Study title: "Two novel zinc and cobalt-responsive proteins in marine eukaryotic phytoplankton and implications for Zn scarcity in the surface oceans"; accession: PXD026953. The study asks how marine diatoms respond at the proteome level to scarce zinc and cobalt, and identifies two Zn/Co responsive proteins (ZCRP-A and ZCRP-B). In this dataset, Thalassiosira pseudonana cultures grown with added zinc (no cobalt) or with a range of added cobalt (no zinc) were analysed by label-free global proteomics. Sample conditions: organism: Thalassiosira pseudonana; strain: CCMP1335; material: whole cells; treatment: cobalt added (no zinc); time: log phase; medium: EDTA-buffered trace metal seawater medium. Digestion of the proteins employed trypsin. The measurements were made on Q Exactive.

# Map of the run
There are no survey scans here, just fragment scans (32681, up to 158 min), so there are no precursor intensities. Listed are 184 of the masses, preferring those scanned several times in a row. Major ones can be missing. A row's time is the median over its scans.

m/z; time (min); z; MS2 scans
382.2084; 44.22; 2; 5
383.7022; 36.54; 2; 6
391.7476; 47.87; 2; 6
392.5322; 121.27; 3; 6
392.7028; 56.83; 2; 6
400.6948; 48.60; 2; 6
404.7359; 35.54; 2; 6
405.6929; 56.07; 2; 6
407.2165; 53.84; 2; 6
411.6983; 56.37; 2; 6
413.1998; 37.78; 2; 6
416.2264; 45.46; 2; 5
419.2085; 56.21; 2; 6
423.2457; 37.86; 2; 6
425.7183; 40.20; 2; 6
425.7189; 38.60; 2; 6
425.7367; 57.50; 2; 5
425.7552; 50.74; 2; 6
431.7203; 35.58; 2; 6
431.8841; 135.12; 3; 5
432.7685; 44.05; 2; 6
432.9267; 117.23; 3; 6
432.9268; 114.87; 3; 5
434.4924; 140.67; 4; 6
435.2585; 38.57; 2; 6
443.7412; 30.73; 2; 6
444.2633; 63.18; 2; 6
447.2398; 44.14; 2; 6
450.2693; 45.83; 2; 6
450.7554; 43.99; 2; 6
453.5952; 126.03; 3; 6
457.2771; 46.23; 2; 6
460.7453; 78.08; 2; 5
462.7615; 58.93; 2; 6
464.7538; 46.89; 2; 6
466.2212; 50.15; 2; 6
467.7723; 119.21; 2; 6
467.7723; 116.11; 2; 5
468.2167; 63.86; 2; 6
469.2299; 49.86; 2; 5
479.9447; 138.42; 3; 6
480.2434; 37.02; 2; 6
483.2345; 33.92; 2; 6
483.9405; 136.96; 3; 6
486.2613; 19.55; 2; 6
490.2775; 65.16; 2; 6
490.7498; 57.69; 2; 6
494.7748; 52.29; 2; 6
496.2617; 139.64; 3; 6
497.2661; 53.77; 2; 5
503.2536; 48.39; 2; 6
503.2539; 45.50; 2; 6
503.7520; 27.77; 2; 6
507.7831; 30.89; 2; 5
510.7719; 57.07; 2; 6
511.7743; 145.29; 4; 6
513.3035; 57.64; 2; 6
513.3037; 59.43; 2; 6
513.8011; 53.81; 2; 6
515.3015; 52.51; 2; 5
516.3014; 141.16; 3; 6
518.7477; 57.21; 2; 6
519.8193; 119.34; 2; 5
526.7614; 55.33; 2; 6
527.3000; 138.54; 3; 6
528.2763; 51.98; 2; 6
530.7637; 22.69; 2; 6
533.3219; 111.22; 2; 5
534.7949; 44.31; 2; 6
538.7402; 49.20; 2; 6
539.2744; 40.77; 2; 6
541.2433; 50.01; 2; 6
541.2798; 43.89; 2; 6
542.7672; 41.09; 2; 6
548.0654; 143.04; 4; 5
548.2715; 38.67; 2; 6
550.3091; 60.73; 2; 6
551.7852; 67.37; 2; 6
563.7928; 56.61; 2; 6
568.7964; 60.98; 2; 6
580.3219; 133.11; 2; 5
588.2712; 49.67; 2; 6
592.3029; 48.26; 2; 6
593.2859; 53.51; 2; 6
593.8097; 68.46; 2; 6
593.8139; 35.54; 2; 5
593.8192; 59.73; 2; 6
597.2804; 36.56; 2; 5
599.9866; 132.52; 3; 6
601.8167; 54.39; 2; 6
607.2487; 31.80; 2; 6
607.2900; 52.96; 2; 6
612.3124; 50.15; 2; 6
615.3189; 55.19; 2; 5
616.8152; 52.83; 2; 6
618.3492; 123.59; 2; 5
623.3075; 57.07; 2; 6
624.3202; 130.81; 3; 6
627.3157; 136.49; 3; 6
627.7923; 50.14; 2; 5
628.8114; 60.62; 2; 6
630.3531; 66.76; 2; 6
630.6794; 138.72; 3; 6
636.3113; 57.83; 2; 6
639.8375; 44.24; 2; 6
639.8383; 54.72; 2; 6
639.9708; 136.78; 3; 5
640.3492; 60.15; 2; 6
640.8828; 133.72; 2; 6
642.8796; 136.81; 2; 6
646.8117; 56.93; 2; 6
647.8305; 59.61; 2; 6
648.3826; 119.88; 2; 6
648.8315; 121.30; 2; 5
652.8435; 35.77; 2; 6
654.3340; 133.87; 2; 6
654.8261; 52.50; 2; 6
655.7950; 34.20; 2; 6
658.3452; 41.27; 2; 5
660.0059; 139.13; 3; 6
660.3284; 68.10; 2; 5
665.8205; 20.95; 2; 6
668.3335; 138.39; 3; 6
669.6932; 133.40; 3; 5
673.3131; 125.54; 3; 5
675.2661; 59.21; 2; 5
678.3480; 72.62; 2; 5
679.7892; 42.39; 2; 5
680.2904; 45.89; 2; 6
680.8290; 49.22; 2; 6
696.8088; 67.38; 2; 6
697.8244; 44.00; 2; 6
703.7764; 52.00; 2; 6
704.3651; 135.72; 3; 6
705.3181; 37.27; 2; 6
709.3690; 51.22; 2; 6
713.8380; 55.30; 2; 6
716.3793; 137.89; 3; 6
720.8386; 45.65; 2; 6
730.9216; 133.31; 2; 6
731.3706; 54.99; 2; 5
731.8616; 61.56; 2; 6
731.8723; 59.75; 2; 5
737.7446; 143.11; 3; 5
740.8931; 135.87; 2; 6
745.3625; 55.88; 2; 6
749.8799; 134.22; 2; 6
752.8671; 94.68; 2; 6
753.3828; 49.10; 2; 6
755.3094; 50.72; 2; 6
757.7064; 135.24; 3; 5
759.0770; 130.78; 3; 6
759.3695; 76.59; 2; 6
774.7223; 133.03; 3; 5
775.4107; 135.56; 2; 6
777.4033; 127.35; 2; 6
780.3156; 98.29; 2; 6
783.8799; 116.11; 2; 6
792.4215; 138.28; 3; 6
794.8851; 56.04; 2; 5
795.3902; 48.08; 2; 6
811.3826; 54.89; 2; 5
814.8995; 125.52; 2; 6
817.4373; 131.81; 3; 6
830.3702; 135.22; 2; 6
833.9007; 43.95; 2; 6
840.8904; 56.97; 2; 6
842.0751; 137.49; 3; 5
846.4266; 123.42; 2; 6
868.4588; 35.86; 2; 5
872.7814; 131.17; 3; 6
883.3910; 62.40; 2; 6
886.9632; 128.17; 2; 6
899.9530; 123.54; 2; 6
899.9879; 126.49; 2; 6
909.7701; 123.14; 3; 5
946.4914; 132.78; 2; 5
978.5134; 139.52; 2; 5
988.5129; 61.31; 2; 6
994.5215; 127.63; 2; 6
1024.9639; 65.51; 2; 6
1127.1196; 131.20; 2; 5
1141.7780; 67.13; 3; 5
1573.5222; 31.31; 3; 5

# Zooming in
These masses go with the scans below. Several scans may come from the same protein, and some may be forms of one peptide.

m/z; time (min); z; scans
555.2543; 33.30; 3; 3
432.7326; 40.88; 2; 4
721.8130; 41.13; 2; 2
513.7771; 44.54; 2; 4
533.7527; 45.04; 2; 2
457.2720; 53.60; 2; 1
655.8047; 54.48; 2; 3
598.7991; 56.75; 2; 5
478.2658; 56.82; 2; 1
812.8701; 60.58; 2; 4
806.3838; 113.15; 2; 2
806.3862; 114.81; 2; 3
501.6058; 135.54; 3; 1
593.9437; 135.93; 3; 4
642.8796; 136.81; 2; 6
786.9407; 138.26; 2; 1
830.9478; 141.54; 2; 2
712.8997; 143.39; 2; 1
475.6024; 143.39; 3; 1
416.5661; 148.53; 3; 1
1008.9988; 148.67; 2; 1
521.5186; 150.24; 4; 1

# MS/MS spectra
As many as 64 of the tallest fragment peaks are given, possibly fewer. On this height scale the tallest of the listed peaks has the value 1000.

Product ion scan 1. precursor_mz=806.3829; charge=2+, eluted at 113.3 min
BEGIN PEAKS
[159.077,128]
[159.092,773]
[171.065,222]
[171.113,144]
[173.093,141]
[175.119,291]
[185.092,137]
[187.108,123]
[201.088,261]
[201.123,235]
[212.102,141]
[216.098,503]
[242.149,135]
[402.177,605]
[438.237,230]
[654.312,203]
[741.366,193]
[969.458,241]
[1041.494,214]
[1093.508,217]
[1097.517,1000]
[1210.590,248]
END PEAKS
Annotation: 438.237 -> y4; 654.312 -> y6; 969.458 -> y9; 1097.517 -> y11; 1210.590 -> y12; 216.098 -> b2; 402.177 -> b3; 187.108 -> y2-NH3; 1041.494 -> b10-H2O; 159.077 -> int(AS); 171.113 -> int(LG); 242.149 -> int(LGA); 159.092 -> immonium W
Proposed peptides:
1) TNWLGASVETDSFGK [0.90]
From: Nucleoside-diphosphate kinase (THAPSDRAFT_2386, B8BU77, Thalassiosira pseudonana)

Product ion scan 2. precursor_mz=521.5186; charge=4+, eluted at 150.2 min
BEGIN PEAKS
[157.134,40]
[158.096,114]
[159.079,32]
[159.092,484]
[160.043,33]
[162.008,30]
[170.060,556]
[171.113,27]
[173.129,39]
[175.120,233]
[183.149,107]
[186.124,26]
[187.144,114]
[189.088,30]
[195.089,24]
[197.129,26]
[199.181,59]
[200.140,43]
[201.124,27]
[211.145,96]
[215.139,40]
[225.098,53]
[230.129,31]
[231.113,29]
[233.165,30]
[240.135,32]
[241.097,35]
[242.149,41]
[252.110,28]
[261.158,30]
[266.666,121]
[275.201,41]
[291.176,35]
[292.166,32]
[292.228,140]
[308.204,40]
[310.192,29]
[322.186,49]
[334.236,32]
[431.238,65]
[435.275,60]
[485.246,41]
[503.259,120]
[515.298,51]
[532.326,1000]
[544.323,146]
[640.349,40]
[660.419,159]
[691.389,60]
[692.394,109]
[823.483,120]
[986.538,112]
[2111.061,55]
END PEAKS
Annotation: 175.120 -> y1; 322.186 -> y2; 435.275 -> y3; 532.326 -> y4; 266.666 -> y4^2; 660.419 -> y5; 823.483 -> y6; 986.538 -> y7; 515.298 -> y4-NH3; 230.129 -> a2; 159.079 -> int(AS); 183.149 -> int(PL-CO); 189.088 -> int(ST); 211.145 -> int(PL); 225.098 -> int(SH); 233.165 -> int(LF-CO); 252.110 -> int(HN); 261.158 -> int(LF); 292.166 -> int(YK); 159.092 -> immonium W
Proposed peptides:
1) WASTSHNIAEYYKPLFR [0.90]
From: Uncharacterized protein (THAPSDRAFT_1339, B8BQN0, Thalassiosira pseudonana)

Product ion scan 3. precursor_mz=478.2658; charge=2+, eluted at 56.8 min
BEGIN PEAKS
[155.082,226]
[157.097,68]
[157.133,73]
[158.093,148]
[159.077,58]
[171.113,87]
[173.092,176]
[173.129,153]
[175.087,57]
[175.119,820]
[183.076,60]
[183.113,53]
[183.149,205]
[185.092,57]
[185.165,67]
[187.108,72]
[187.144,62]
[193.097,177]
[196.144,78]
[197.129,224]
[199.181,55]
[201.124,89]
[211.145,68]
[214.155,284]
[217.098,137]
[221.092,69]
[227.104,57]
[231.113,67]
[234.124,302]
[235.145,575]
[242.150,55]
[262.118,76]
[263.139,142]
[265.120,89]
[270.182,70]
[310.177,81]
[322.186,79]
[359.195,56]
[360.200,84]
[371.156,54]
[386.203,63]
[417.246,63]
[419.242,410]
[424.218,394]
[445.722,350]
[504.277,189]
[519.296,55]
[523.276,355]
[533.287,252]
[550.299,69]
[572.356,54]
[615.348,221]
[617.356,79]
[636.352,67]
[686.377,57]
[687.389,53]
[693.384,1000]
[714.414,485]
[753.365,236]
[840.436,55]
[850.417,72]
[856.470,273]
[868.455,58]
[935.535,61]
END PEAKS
Annotation: 310.177 -> y2; 424.218 -> y4; 693.384 -> y7; 856.470 -> y8; 263.139 -> b2; 235.145 -> a2; 270.182 -> int(GIV)
Proposed peptides:
1) VYGIVGGYK [0.90]
From: 6-phosphofructokinase (PFK1, B8BQP1, Thalassiosira pseudonana)

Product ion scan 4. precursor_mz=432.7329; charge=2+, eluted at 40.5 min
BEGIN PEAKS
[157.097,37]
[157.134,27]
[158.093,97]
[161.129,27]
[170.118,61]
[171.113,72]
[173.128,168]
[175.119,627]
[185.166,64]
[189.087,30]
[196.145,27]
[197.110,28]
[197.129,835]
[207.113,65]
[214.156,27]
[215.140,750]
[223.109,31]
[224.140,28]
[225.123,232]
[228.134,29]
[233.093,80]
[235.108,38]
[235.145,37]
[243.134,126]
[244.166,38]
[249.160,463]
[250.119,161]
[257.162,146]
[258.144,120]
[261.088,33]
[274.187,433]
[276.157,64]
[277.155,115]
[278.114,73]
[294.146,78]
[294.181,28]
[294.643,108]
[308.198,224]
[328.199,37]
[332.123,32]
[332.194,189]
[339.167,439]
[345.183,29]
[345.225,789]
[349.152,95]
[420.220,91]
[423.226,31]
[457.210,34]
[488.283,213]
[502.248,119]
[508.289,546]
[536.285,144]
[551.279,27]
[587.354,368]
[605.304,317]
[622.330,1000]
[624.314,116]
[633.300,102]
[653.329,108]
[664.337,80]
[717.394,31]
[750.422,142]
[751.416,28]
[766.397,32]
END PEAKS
Annotation: 175.119 -> y1; 274.187 -> y2; 345.225 -> y3; 508.289 -> y4; 622.330 -> y5; 243.134 -> b2; 158.093 -> y1-NH3; 257.162 -> y2-NH3; 328.199 -> y3-NH3; 605.304 -> y5-NH3; 225.123 -> b2-H2O; 339.167 -> b3-H2O; 215.140 -> a2; 171.113 -> int(AV); 207.113 -> int(YA-CO); 228.134 -> int(LN); 235.108 -> int(YA); 250.119 -> int(NY-CO); 278.114 -> int(NY); 349.152 -> int(NYA)
Proposed peptides:
1) ELNYAVR [0.98]
From: Transmembrane 9 superfamily member (THAPSDRAFT_268775, B8C0G7, Thalassiosira pseudonana)

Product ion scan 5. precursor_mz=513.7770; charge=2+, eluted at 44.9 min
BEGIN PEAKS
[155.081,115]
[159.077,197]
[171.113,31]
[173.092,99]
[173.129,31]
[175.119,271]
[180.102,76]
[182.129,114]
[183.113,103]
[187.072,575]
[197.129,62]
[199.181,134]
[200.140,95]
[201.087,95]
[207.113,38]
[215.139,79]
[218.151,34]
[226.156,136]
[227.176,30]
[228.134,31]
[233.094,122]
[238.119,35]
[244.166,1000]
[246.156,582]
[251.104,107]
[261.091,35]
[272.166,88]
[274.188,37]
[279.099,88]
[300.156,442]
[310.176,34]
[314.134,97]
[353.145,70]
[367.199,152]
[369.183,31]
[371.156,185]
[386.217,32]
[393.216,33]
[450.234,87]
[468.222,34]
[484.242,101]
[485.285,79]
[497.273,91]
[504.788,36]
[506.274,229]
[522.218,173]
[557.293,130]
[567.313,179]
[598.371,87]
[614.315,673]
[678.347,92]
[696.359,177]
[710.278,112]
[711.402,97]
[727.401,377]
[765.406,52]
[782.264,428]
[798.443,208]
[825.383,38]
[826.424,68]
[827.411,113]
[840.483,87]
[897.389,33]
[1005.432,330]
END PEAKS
Annotation: 244.166 -> y2; 557.293 -> y5; 614.315 -> y6; 727.401 -> y7; 840.483 -> y8; 187.072 -> b2; 300.156 -> b3; 567.313 -> b6; 226.156 -> y2-H2O; 159.077 -> a2; 314.134 -> int(PTD); 371.156 -> int(GPTD)
Proposed peptides:
1) GELLGPTDPK [0.99]
From: Nucleoside-diphosphate kinase (THAPSDRAFT_2386, B8BU77, Thalassiosira pseudonana)

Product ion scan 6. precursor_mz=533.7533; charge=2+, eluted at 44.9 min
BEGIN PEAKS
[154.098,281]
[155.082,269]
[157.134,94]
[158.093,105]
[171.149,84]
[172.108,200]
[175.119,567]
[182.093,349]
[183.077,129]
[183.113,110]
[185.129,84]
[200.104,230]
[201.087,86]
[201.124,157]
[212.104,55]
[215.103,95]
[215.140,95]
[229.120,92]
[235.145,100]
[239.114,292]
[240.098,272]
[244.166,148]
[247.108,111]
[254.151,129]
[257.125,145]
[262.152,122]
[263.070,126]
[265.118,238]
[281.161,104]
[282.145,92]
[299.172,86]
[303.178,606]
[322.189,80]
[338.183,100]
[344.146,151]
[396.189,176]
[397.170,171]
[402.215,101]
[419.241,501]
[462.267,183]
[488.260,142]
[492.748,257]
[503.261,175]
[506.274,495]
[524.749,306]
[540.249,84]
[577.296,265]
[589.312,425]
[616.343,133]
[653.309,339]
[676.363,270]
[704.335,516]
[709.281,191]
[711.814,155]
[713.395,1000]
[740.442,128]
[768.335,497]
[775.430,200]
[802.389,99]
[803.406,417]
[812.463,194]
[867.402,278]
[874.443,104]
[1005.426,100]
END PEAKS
Annotation: 175.119 -> y1; 322.189 -> y2; 419.241 -> y3; 506.274 -> y4; 653.309 -> y5; 768.335 -> y6; 867.402 -> y7; 200.104 -> b2; 299.172 -> b3; 158.093 -> y1-NH3; 402.215 -> y3-NH3; 488.260 -> y4-H2O; 589.312 -> y5-CH4SO; 704.335 -> y6-CH4SO; 803.406 -> y7-CH4SO; 874.443 -> y8-CH4SO; 182.093 -> b2-H2O; 183.077 -> b2-NH3; 281.161 -> b3-H2O; 282.145 -> b3-NH3; 396.189 -> b4-H2O; 397.170 -> b4-NH3; 172.108 -> a2; 524.749 -> parent-H2O^2
Proposed peptides:
1) QAVDM[Oxidation]SPFR [0.99]
From: RS5, ribosomal protein 5 (RS5, B8CC69, Thalassiosira pseudonana)

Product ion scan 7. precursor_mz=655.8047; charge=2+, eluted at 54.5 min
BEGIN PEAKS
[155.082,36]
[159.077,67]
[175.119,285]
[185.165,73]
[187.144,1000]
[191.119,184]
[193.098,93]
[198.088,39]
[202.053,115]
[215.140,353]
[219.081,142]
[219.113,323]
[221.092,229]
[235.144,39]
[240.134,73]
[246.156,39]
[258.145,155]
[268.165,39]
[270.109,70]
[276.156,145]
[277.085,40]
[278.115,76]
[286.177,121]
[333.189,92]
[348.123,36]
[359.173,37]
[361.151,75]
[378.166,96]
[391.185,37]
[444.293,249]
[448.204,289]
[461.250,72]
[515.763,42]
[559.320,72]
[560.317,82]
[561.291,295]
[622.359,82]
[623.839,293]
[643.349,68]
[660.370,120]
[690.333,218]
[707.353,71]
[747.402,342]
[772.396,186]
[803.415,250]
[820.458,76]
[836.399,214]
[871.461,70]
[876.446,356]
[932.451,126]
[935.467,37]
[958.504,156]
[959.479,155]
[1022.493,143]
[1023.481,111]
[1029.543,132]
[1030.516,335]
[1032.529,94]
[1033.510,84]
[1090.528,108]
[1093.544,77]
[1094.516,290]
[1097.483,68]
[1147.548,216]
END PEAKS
Annotation: 276.156 -> y2; 391.185 -> y3; 448.204 -> y4; 561.291 -> y5; 690.333 -> y6; 803.415 -> y7; 932.451 -> y8; 1033.510 -> y9; 1090.528 -> y10; 1147.548 -> y11; 221.092 -> b2; 278.115 -> b3; 258.145 -> y2-H2O; 361.151 -> b4-H2O; 193.098 -> a2
Proposed peptides:
1) YGGTEIEIGDEK [0.90]
From: Uncharacterized protein (THAPSDRAFT_29506, B8C9U7, Thalassiosira pseudonana)
Probably co-isolated: TIAM[Oxidation]ESTDGLVR, charge 2, m/z 654.83; its peaks: 175.119 -> y1; 215.140 -> b2; 286.177 -> b3; 444.293 -> y4; 559.320 -> y5; 660.370 -> y6; 747.402 -> y7; 876.446 -> y8; 1023.481 -> y9; 1094.516 -> y10

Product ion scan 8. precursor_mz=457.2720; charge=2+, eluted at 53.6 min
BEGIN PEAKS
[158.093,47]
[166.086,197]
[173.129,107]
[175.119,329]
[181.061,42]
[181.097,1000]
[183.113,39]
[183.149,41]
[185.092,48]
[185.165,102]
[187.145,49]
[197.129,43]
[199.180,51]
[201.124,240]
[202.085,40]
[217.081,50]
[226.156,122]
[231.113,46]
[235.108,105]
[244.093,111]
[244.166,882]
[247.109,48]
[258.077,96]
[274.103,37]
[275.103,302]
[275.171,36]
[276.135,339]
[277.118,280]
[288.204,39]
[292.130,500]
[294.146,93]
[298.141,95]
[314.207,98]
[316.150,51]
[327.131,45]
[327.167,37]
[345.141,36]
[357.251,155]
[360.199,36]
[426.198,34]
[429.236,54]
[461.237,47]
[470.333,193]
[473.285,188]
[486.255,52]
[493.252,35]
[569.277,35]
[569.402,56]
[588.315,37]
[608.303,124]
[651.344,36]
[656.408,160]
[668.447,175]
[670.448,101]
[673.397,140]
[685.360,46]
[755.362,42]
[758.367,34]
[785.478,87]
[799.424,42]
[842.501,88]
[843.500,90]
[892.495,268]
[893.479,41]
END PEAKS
Annotation: 244.166 -> y2; 357.251 -> y3; 470.333 -> y4; 569.402 -> y5; 670.448 -> y6; 785.478 -> y7; 842.501 -> y8; 244.093 -> b3; 345.141 -> b4; 226.156 -> y2-H2O; 327.131 -> b4-H2O; 426.198 -> b5-H2O; 274.103 -> int(GDT); 298.141 -> int(DTV-H2O); 314.207 -> int(TVL); 316.150 -> int(DTV); 429.236 -> int(DTVL); 843.500 -> y8 M+1
Proposed peptides:
1) AGDTVLLPK [0.99]
From: Uncharacterized protein (THAPSDRAFT_29506, B8C9U7, Thalassiosira pseudonana)

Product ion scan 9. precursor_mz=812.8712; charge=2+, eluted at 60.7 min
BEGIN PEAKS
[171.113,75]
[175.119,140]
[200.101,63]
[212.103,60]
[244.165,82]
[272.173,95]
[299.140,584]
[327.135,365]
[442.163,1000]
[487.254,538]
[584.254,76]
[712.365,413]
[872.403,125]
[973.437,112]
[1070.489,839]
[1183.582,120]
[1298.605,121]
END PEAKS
Annotation: 487.254 -> y4; 712.365 -> y6; 872.403 -> y7; 973.437 -> y8; 1070.489 -> y9; 1183.582 -> y10; 1298.605 -> y11; 327.135 -> b2; 442.163 -> b3; 299.140 -> a2; 212.103 -> int(PN); 584.254 -> int(PTC[Carbamidomethyl]PQ)
Proposed peptides:
1) YYDLPTC[Carbamidomethyl]PQPNEK [0.99]
From: Transmembrane 9 superfamily member (THAPSDRAFT_268775, B8C0G7, Thalassiosira pseudonana)

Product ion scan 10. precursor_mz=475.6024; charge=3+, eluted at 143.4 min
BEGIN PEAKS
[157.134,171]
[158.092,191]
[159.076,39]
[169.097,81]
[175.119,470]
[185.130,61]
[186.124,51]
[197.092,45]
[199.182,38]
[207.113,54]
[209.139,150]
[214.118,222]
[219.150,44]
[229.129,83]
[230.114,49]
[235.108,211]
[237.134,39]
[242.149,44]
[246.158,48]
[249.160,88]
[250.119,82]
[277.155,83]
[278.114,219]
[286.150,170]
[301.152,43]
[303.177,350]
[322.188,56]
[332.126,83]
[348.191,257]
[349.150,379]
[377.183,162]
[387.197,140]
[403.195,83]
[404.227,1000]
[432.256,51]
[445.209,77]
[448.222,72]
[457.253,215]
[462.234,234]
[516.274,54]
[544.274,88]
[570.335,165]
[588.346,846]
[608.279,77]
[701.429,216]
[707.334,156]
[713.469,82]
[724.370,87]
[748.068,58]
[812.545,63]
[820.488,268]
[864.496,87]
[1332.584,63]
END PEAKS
Annotation: 175.119 -> y1; 246.158 -> y2; 303.177 -> y3; 404.227 -> y4; 588.346 -> y6; 701.429 -> y7; 864.496 -> y8; 214.118 -> b2; 377.183 -> b3; 448.222 -> b4; 724.370 -> b6; 158.092 -> y1-NH3; 229.129 -> y2-NH3; 286.150 -> y3-NH3; 387.197 -> y4-NH3; 457.253 -> y5-H2O; 570.335 -> y6-H2O; 197.092 -> b2-NH3; 544.274 -> b5-NH3; 707.334 -> b6-NH3; 186.124 -> a2; 157.134 -> int(AL-CO); 159.076 -> int(TG); 185.130 -> int(AL); 207.113 -> int(YA-CO); 230.114 -> int(ATG); 235.108 -> int(YA); 249.160 -> int(LY-CO); 250.119 -> int(NY-CO); 277.155 -> int(LY); 278.114 -> int(NY); 301.152 -> int(ATGA); 348.191 -> int(YAL); 349.150 -> int(NYA); 462.234 -> int(NYAL)
Proposed peptides:
1) VNYALYLLATGAR [0.65]
2) VNYALYLIATGAR [0.30]
The I/L forms fit the peaks equally well.
From: RS5, ribosomal protein 5 (RS5, B8CC69, Thalassiosira pseudonana)

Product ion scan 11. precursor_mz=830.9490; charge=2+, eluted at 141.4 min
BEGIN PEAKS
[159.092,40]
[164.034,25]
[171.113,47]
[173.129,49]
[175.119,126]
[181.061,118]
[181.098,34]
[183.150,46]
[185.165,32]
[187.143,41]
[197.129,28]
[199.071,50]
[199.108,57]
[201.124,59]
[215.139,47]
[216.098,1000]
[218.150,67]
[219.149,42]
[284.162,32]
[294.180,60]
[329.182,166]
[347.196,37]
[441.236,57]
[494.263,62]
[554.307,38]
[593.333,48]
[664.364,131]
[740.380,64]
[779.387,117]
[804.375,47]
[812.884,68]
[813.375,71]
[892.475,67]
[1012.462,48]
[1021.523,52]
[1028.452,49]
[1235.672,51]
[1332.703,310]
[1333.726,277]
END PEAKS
Annotation: 218.150 -> y2; 347.196 -> y3; 494.263 -> y4; 593.333 -> y5; 664.364 -> y6; 779.387 -> y7; 892.475 -> y8; 1021.523 -> y9; 1235.672 -> y11; 1332.703 -> y12; 216.098 -> b2; 329.182 -> b3; 201.124 -> y2-NH3; 199.071 -> b2-NH3; 171.113 -> int(AV); 181.098 -> int(PT-H2O); 187.143 -> int(TL-CO); 197.129 -> int(TL-H2O); 199.108 -> int(PT); 215.139 -> int(TL); 441.236 -> int(PTLE)
Proposed peptides:
1) SQLPTLELDAVFEAK [0.90]
From: Band 7 domain-containing protein (THAPSDRAFT_268160, B8BTC7, Thalassiosira pseudonana)

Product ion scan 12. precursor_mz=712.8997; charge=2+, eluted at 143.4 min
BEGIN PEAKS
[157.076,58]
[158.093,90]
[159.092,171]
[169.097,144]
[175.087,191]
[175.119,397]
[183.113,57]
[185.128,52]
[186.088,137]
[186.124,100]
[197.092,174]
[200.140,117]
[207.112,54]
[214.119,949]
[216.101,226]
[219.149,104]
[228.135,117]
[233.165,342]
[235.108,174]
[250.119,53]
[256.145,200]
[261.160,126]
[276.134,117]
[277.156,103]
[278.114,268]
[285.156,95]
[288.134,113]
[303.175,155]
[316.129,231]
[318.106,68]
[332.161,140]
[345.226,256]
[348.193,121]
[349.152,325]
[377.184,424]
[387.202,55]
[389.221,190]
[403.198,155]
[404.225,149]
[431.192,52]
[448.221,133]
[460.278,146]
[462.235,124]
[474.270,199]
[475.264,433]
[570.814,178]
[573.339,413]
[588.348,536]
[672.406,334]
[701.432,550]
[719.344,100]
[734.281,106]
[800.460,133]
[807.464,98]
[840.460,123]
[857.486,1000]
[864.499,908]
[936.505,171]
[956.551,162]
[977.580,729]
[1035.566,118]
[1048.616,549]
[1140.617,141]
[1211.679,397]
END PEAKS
Annotation: 175.119 -> y1; 303.175 -> y3; 404.225 -> y4; 475.264 -> y5; 588.348 -> y6; 701.432 -> y7; 864.499 -> y8; 977.580 -> y9; 1048.616 -> y10; 1211.679 -> y11; 214.119 -> b2; 377.184 -> b3; 448.221 -> b4; 158.093 -> y1-NH3; 387.202 -> y4-NH3; 197.092 -> b2-NH3; 431.192 -> b4-NH3; 186.124 -> a2; 185.128 -> int(AL); 207.112 -> int(YA-CO); 235.108 -> int(YA); 250.119 -> int(NY-CO); 277.156 -> int(LY); 278.114 -> int(NY); 348.193 -> int(YAL); 349.152 -> int(NYA); 462.235 -> int(NYAL)
Proposed peptides:
1) VNYALYLLATGAR [0.65]
2) VNYALYLIATGAR [0.30]
The I/L forms fit the peaks equally well.
From: RS5, ribosomal protein 5 (RS5, B8CC69, Thalassiosira pseudonana)

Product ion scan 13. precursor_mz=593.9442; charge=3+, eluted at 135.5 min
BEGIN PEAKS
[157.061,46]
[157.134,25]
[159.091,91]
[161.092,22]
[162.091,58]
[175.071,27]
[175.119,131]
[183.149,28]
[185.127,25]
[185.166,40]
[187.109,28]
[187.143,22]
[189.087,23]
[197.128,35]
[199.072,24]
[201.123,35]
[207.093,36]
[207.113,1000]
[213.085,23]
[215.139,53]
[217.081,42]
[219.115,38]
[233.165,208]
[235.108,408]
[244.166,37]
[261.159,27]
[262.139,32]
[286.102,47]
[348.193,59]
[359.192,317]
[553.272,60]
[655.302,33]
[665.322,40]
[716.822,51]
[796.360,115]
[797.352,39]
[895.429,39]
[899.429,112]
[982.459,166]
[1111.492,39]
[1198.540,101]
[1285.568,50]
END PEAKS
Annotation: 262.139 -> y2; 359.192 -> y3; 553.272 -> y5; 796.360 -> y7; 895.429 -> y8; 982.459 -> y9; 1111.492 -> y10; 1198.540 -> y11; 1285.568 -> y12; 716.822 -> y13^2; 235.108 -> b2; 348.193 -> b3; 207.113 -> a2; 157.061 -> int(SS-H2O); 175.071 -> int(SS); 187.109 -> int(SV); 189.087 -> int(SE-CO); 199.072 -> int(SE-H2O); 213.085 -> int(PD); 217.081 -> int(SE); 233.165 -> int(FL-CO); 261.159 -> int(FL)
Proposed peptides:
1) SFLFSSESVNEGHPDK [0.99]
From: methionine adenosyltransferase (AMS1, B8BY55, Thalassiosira pseudonana)

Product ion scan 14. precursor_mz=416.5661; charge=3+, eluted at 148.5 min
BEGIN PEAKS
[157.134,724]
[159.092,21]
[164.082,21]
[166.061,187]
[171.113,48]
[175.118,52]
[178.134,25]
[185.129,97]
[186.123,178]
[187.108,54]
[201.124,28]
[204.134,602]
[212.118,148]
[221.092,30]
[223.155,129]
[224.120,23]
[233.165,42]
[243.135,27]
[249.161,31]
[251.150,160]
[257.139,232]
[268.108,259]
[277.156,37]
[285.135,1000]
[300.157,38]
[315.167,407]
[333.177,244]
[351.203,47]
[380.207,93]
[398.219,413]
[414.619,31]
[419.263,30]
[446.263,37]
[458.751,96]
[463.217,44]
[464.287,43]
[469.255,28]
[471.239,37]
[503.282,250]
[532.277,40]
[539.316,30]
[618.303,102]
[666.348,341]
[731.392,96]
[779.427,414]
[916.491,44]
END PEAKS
Annotation: 204.134 -> y2; 333.177 -> y3; 446.263 -> y4; 503.282 -> y5; 666.348 -> y6; 779.427 -> y7; 916.491 -> y8; 458.751 -> y8^2; 532.277 -> y9^2; 185.129 -> b2; 469.255 -> b4; 186.123 -> y2-H2O; 187.108 -> y2-NH3; 315.167 -> y3-H2O; 243.135 -> y5-H2O^2; 157.134 -> a2; 171.113 -> int(GI); 221.092 -> int(YG); 223.155 -> int(HL-CO); 249.161 -> int(LY-CO); 251.150 -> int(HL); 257.139 -> int(FH-CO); 277.156 -> int(LY); 285.135 -> int(FH); 300.157 -> int(GIE); 398.219 -> int(LFH); 463.217 -> int(YGIE); 471.239 -> int(HLYG)
Proposed peptides:
1) ALFHLYGIEGK [0.99]
From: 6-phosphofructokinase (PFK1, B8BQP1, Thalassiosira pseudonana)

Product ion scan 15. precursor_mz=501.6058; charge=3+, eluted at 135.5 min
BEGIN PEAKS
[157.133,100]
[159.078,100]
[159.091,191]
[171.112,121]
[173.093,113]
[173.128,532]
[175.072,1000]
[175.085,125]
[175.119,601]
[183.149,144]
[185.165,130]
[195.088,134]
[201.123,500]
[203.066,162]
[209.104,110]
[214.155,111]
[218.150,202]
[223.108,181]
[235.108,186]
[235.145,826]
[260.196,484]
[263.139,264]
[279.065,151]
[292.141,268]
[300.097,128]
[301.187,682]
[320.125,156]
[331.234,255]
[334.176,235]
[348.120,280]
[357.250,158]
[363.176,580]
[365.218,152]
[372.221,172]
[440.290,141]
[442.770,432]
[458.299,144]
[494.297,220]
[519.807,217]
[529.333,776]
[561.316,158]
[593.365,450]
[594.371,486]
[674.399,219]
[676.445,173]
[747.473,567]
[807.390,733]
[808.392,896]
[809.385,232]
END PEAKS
Annotation: 218.150 -> y2; 365.218 -> y3; 676.445 -> y6; 747.473 -> y7; 442.770 -> y8^2; 519.807 -> y10^2; 203.066 -> b2; 201.123 -> y2-NH3; 348.120 -> b3-H2O; 175.072 -> a2; 292.141 -> int(PGH); 363.176 -> int(PGHA); 561.316 -> int(PGHAVV)
Proposed peptides:
1) DSYVPGHAVVLFAK [0.95]
From: Glutamate dehydrogenase (GDH_2, B8C1E2, Thalassiosira pseudonana)

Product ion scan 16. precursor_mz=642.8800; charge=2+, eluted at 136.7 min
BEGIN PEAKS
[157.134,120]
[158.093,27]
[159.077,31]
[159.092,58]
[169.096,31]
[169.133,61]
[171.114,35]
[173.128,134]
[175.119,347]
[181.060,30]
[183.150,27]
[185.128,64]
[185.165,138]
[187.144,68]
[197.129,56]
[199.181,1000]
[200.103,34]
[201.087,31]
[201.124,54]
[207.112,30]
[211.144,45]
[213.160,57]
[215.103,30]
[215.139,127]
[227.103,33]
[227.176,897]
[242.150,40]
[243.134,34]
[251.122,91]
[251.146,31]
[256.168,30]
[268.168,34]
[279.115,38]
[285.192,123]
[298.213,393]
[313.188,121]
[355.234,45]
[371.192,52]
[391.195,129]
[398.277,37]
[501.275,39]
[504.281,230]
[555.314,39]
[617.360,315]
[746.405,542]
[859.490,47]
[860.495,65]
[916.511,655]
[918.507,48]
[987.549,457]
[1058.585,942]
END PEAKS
Annotation: 175.119 -> y1; 391.195 -> y3; 504.281 -> y4; 617.360 -> y5; 746.405 -> y6; 859.490 -> y7; 916.511 -> y8; 987.549 -> y9; 1058.585 -> y10; 227.176 -> b2; 298.213 -> b3; 158.093 -> y1-NH3; 199.181 -> a2; 157.134 -> int(LA-CO); 171.114 -> int(GI); 173.128 -> int(LS-CO); 185.128 -> int(LA); 200.103 -> int(AAG); 201.124 -> int(LS); 215.139 -> int(IE-CO); 242.150 -> int(AGI); 243.134 -> int(IE); 256.168 -> int(LAA); 313.188 -> int(LAAG); 371.192 -> int(AGIE)
Proposed peptides:
1) LLAAGIEILSER [0.99]
From: Nucleoside-diphosphate kinase (THAPSDRAFT_2386, B8BU77, Thalassiosira pseudonana)

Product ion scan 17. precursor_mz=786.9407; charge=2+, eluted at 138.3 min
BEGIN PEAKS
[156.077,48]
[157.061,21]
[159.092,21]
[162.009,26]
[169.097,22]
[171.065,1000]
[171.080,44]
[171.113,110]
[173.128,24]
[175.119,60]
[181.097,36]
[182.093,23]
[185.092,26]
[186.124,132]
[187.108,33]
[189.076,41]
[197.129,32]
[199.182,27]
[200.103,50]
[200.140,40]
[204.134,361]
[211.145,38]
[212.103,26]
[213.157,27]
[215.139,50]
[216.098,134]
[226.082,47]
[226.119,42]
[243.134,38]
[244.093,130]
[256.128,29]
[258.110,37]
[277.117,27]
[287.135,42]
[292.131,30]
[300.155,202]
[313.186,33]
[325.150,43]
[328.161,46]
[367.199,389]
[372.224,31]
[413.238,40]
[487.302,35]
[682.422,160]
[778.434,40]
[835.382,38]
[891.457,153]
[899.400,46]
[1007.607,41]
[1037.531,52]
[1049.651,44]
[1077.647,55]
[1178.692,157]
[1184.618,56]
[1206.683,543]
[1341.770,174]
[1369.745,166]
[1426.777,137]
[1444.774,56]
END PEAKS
Annotation: 204.134 -> y2; 367.199 -> y3; 891.457 -> y8; 171.113 -> b2; 300.155 -> b3; 413.238 -> b4; 682.422 -> b6; 1077.647 -> b10; 1206.683 -> b11; 1369.745 -> b12; 1426.777 -> b13; 186.124 -> y2-H2O; 187.108 -> y2-NH3; 1049.651 -> a10; 1178.692 -> a11; 778.434 -> parent-NH3^2; 211.145 -> int(PL); 215.139 -> int(EL-CO); 243.134 -> int(EL)
Proposed peptides:
1) LGELLRPLNAEYGK [0.50]
2) LGEILRPLNAEYGK [0.50]
The I/L forms fit the peaks equally well.
From: Photosystem II reaction center protein H (psbH, A0T0P8, Thalassiosira pseudonana)

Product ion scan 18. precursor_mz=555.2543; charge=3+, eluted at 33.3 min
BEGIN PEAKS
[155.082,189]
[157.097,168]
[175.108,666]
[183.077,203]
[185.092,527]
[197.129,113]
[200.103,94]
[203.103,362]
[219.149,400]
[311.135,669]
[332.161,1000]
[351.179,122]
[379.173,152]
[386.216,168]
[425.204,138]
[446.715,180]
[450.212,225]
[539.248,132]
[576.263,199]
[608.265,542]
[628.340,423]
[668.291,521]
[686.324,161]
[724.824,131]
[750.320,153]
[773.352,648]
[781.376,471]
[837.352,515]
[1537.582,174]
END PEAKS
Annotation: 379.173 -> y3; 450.212 -> y4; 750.320 -> y8; 837.352 -> y9; 608.265 -> y13^2; 203.103 -> b2; 386.216 -> y4-CH4SO; 686.324 -> y8-CH4SO; 773.352 -> y9-CH4SO; 576.263 -> y13-CH4SO^2; 185.092 -> b2-H2O; 332.161 -> b3-H2O; 175.108 -> a2; 197.129 -> int(VP)
Proposed peptides:
1) TTFVPSGHSGGADAGM[Oxidation]R [0.90]
From: Band 7 domain-containing protein (THAPSDRAFT_268160, B8BTC7, Thalassiosira pseudonana)

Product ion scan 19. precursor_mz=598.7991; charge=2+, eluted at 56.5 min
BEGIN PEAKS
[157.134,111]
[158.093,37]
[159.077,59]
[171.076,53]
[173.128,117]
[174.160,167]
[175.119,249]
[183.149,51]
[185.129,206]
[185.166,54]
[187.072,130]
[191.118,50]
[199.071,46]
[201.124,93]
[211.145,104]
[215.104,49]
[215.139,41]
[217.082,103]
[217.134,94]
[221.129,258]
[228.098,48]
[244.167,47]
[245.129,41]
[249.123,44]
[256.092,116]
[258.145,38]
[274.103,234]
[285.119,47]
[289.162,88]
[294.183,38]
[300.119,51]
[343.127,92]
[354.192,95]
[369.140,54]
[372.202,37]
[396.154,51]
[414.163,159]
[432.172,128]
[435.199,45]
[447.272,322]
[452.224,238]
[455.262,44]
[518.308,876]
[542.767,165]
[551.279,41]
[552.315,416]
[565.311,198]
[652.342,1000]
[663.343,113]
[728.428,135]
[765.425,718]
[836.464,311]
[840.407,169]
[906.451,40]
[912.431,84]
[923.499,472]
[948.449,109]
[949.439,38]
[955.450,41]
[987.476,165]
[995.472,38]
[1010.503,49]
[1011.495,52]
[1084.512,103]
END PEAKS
Annotation: 175.119 -> y1; 289.162 -> y2; 452.224 -> y3; 565.311 -> y4; 652.342 -> y5; 765.425 -> y6; 836.464 -> y7; 923.499 -> y8; 274.103 -> b3; 432.172 -> b5; 158.093 -> y1-NH3; 435.199 -> y3-NH3; 256.092 -> b3-H2O; 343.127 -> b4-H2O; 414.163 -> b5-H2O; 157.134 -> int(AL-CO); 159.077 -> int(SA); 173.128 -> int(LS-CO); 185.129 -> int(AL); 187.072 -> int(GE); 199.071 -> int(ES-H2O); 201.124 -> int(LS); 217.082 -> int(ES)
Proposed peptides:
1) SGESALSIYNR [0.99]
From: methionine adenosyltransferase (AMS1, B8BY55, Thalassiosira pseudonana)

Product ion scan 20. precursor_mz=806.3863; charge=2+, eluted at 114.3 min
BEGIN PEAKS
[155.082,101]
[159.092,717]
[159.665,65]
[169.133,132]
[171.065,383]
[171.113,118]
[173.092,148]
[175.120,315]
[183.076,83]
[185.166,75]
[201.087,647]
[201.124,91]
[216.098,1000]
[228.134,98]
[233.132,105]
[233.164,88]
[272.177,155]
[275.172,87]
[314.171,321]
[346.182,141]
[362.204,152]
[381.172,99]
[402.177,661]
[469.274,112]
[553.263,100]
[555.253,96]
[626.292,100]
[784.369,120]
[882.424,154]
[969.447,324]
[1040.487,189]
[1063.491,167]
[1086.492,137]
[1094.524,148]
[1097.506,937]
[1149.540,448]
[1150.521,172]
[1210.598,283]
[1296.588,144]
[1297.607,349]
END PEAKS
Same precursor as scan 1. The peaks in common include that scan's b2, b3, y9, y11 and y12.
Annotation: 553.263 -> y5; 882.424 -> y8; 969.447 -> y9; 1040.487 -> y10; 1097.506 -> y11; 1210.598 -> y12; 216.098 -> b2; 402.177 -> b3; 555.253 -> b5-NH3; 626.292 -> b6-NH3; 171.113 -> int(LG); 159.092 -> immonium W
Proposed peptides:
1) TNWLGASVETDSFGK [0.99]
From: Nucleoside-diphosphate kinase (THAPSDRAFT_2386, B8BU77, Thalassiosira pseudonana)

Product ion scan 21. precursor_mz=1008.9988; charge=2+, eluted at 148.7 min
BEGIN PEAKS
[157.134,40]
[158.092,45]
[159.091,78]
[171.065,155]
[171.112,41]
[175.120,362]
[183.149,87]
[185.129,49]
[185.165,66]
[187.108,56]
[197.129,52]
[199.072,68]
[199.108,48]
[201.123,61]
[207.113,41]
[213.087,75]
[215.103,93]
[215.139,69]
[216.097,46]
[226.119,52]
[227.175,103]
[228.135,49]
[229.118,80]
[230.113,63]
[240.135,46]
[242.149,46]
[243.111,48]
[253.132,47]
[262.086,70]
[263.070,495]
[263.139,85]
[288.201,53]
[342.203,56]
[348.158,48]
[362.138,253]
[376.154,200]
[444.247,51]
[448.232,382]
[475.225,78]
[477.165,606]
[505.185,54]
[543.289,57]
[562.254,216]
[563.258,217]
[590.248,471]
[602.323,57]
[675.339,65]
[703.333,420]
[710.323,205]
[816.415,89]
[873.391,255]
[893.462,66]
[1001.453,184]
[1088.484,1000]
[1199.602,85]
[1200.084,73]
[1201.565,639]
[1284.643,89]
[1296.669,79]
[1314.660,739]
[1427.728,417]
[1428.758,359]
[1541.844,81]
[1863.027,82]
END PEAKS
Annotation: 175.120 -> y1; 288.201 -> y2; 448.232 -> y3; 563.258 -> y4; 710.323 -> y5; 873.391 -> y6; 1001.453 -> y7; 1088.484 -> y8; 1201.565 -> y9; 1314.660 -> y10; 1427.728 -> y11; 215.103 -> b2; 362.138 -> b3; 477.165 -> b4; 590.248 -> b5; 703.333 -> b6; 816.415 -> b7; 158.092 -> y1-NH3; 187.108 -> a2; 562.254 -> a5; 675.339 -> a6; 201.123 -> int(LS); 216.097 -> int(SQ); 227.175 -> int(LL); 229.118 -> int(DL); 263.070 -> int(M[Oxidation]D); 342.203 -> int(DLL); 376.154 -> int(M[Oxidation]DL); 475.225 -> int(VM[Oxidation]DL)
Proposed peptides:
1) DVM[Oxidation]DLLLLSQYFDC[Carbamidomethyl]IR [0.90]
From: Band 7 domain-containing protein (THAPSDRAFT_268160, B8BTC7, Thalassiosira pseudonana)

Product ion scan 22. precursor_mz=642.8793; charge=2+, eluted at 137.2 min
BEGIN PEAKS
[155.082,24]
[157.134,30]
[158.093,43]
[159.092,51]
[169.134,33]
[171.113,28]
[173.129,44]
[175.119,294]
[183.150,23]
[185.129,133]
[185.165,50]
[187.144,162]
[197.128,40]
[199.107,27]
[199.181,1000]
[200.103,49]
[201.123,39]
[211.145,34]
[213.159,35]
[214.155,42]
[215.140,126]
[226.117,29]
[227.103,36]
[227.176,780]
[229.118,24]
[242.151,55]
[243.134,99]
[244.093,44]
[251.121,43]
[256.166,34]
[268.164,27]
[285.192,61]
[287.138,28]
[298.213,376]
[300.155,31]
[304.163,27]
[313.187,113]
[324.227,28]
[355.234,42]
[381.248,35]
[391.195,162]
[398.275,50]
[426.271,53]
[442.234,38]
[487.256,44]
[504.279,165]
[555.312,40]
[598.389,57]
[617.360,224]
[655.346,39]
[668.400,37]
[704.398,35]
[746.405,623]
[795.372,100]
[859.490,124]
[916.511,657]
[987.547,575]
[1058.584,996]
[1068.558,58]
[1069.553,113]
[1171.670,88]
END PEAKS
The same precursor as scan 16. Shared peaks include that scan's y3, y4, y5, y6, y7, y8, y9 and y10.
Annotation: 175.119 -> y1; 304.163 -> y2; 391.195 -> y3; 504.279 -> y4; 617.360 -> y5; 746.405 -> y6; 859.490 -> y7; 916.511 -> y8; 987.547 -> y9; 1058.584 -> y10; 1171.670 -> y11; 227.176 -> b2; 298.213 -> b3; 426.271 -> b5; 668.400 -> b7; 158.093 -> y1-NH3; 287.138 -> y2-NH3; 487.256 -> y4-NH3; 199.181 -> a2; 398.275 -> a5; 157.134 -> int(LA-CO); 171.113 -> int(GI); 173.129 -> int(LS-CO); 185.129 -> int(LA); 200.103 -> int(AAG); 201.123 -> int(LS); 215.140 -> int(IE-CO); 242.151 -> int(AGI); 243.134 -> int(IE); 256.166 -> int(LAA); 300.155 -> int(GIE); 313.187 -> int(LAAG)
Proposed peptides:
1) LLAAGIEILSER [0.99]
From: Nucleoside-diphosphate kinase (THAPSDRAFT_2386, B8BU77, Thalassiosira pseudonana)

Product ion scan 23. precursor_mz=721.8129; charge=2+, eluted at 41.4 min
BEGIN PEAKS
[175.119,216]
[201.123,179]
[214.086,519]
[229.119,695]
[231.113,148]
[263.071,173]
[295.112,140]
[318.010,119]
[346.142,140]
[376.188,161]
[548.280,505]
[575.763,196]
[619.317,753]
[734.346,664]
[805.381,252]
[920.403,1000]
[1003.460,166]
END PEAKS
Annotation: 175.119 -> y1; 548.280 -> y6; 619.317 -> y7; 734.346 -> y8; 805.381 -> y9; 920.403 -> y10; 229.119 -> b2; 376.188 -> b3; 201.123 -> a2; 263.071 -> int(M[Oxidation]D); 295.112 -> int(FM[Oxidation])
Proposed peptides:
1) VEFM[Oxidation]DADAGTGTGR [0.99]
From: 40S ribosomal protein S28 (THAPSDRAFT_38925, B8CGJ9, Thalassiosira pseudonana)

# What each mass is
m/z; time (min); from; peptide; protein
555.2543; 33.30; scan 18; TTFVPSGHSGGADAGM[Oxidation]R; Band 7 domain-containing protein (B8BTC7)
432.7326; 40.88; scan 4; ELNYAVR; Transmembrane 9 superfamily member (B8C0G7)
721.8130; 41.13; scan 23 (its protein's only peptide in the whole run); VEFM[Oxidation]DADAGTGTGR; 40S ribosomal protein S28 (B8CGJ9) (rests on one peptide)
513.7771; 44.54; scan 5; GELLGPTDPK; Nucleoside-diphosphate kinase (B8BU77)
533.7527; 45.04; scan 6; QAVDM[Oxidation]SPFR; RS5
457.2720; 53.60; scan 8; AGDTVLLPK; Uncharacterized protein (B8C9U7)
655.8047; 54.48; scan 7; YGGTEIEIGDEK; Uncharacterized protein (B8C9U7)
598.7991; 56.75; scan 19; SGESALSIYNR; AMS1
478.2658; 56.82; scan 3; VYGIVGGYK; PFK1
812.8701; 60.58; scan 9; YYDLPTC[Carbamidomethyl]PQPNEK; Transmembrane 9 superfamily member (B8C0G7)
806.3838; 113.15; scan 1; TNWLGASVETDSFGK; Nucleoside-diphosphate kinase (B8BU77)
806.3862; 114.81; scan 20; TNWLGASVETDSFGK; Nucleoside-diphosphate kinase (B8BU77)
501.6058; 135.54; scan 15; DSYVPGHAVVLFAK; Glutamate dehydrogenase (B8C1E2)
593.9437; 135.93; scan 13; SFLFSSESVNEGHPDK; AMS1
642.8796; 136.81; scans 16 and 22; LLAAGIEILSER; Nucleoside-diphosphate kinase (B8BU77)
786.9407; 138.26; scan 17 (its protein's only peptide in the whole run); LGELLRPLNAEYGK (I or L uncertain); psbH (rests on one peptide)
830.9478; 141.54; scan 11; SQLPTLELDAVFEAK; Band 7 domain-containing protein (B8BTC7)
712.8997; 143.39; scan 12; VNYALYLLATGAR (I or L uncertain); RS5
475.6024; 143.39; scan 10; VNYALYLLATGAR (I or L uncertain); RS5
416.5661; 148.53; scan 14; ALFHLYGIEGK; PFK1
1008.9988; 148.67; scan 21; DVM[Oxidation]DLLLLSQYFDC[Carbamidomethyl]IR; Band 7 domain-containing protein (B8BTC7)
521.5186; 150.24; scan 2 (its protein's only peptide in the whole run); WASTSHNIAEYYKPLFR; Uncharacterized protein (B8BQN0) (rests on one peptide)

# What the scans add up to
- Scans 1, 5, 16, 20 and 22: 3 peptides of Nucleoside-diphosphate kinase (THAPSDRAFT_2386, B8BU77, Thalassiosira pseudonana). These scans cover residues 58-69, 210-219 and 264-278 of its 336 residues.
- Scans 3 and 14: 2 peptides of 6-phosphofructokinase (PFK1, B8BQP1, Thalassiosira pseudonana). These scans cover residues 41-60 of its 394 residues.
- Scans 4 and 9: 2 peptides of Transmembrane 9 superfamily member (THAPSDRAFT_268775, B8C0G7, Thalassiosira pseudonana). These scans cover residues 24-36 and 112-118 of its 614 residues.
- Scans 6, 10 and 12: 2 peptides of RS5, ribosomal protein 5 (RS5, B8CC69, Thalassiosira pseudonana). These scans cover residues 151-159 and 161-173 of its 218 residues.
- Scans 7 and 8: 2 peptides of Uncharacterized protein (THAPSDRAFT_29506, B8C9U7, Thalassiosira pseudonana). These scans cover residues 71-91 of its 105 residues.
- Scans 11, 18 and 21: 3 peptides of Band 7 domain-containing protein (THAPSDRAFT_268160, B8BTC7, Thalassiosira pseudonana). These scans cover residues 105-119, 230-245 and 255-271 of its 283 residues.
- Scans 13 and 19: 2 peptides of methionine adenosyltransferase (AMS1, B8BY55, Thalassiosira pseudonana). These scans cover residues 6-21 and 261-271 of its 465 residues.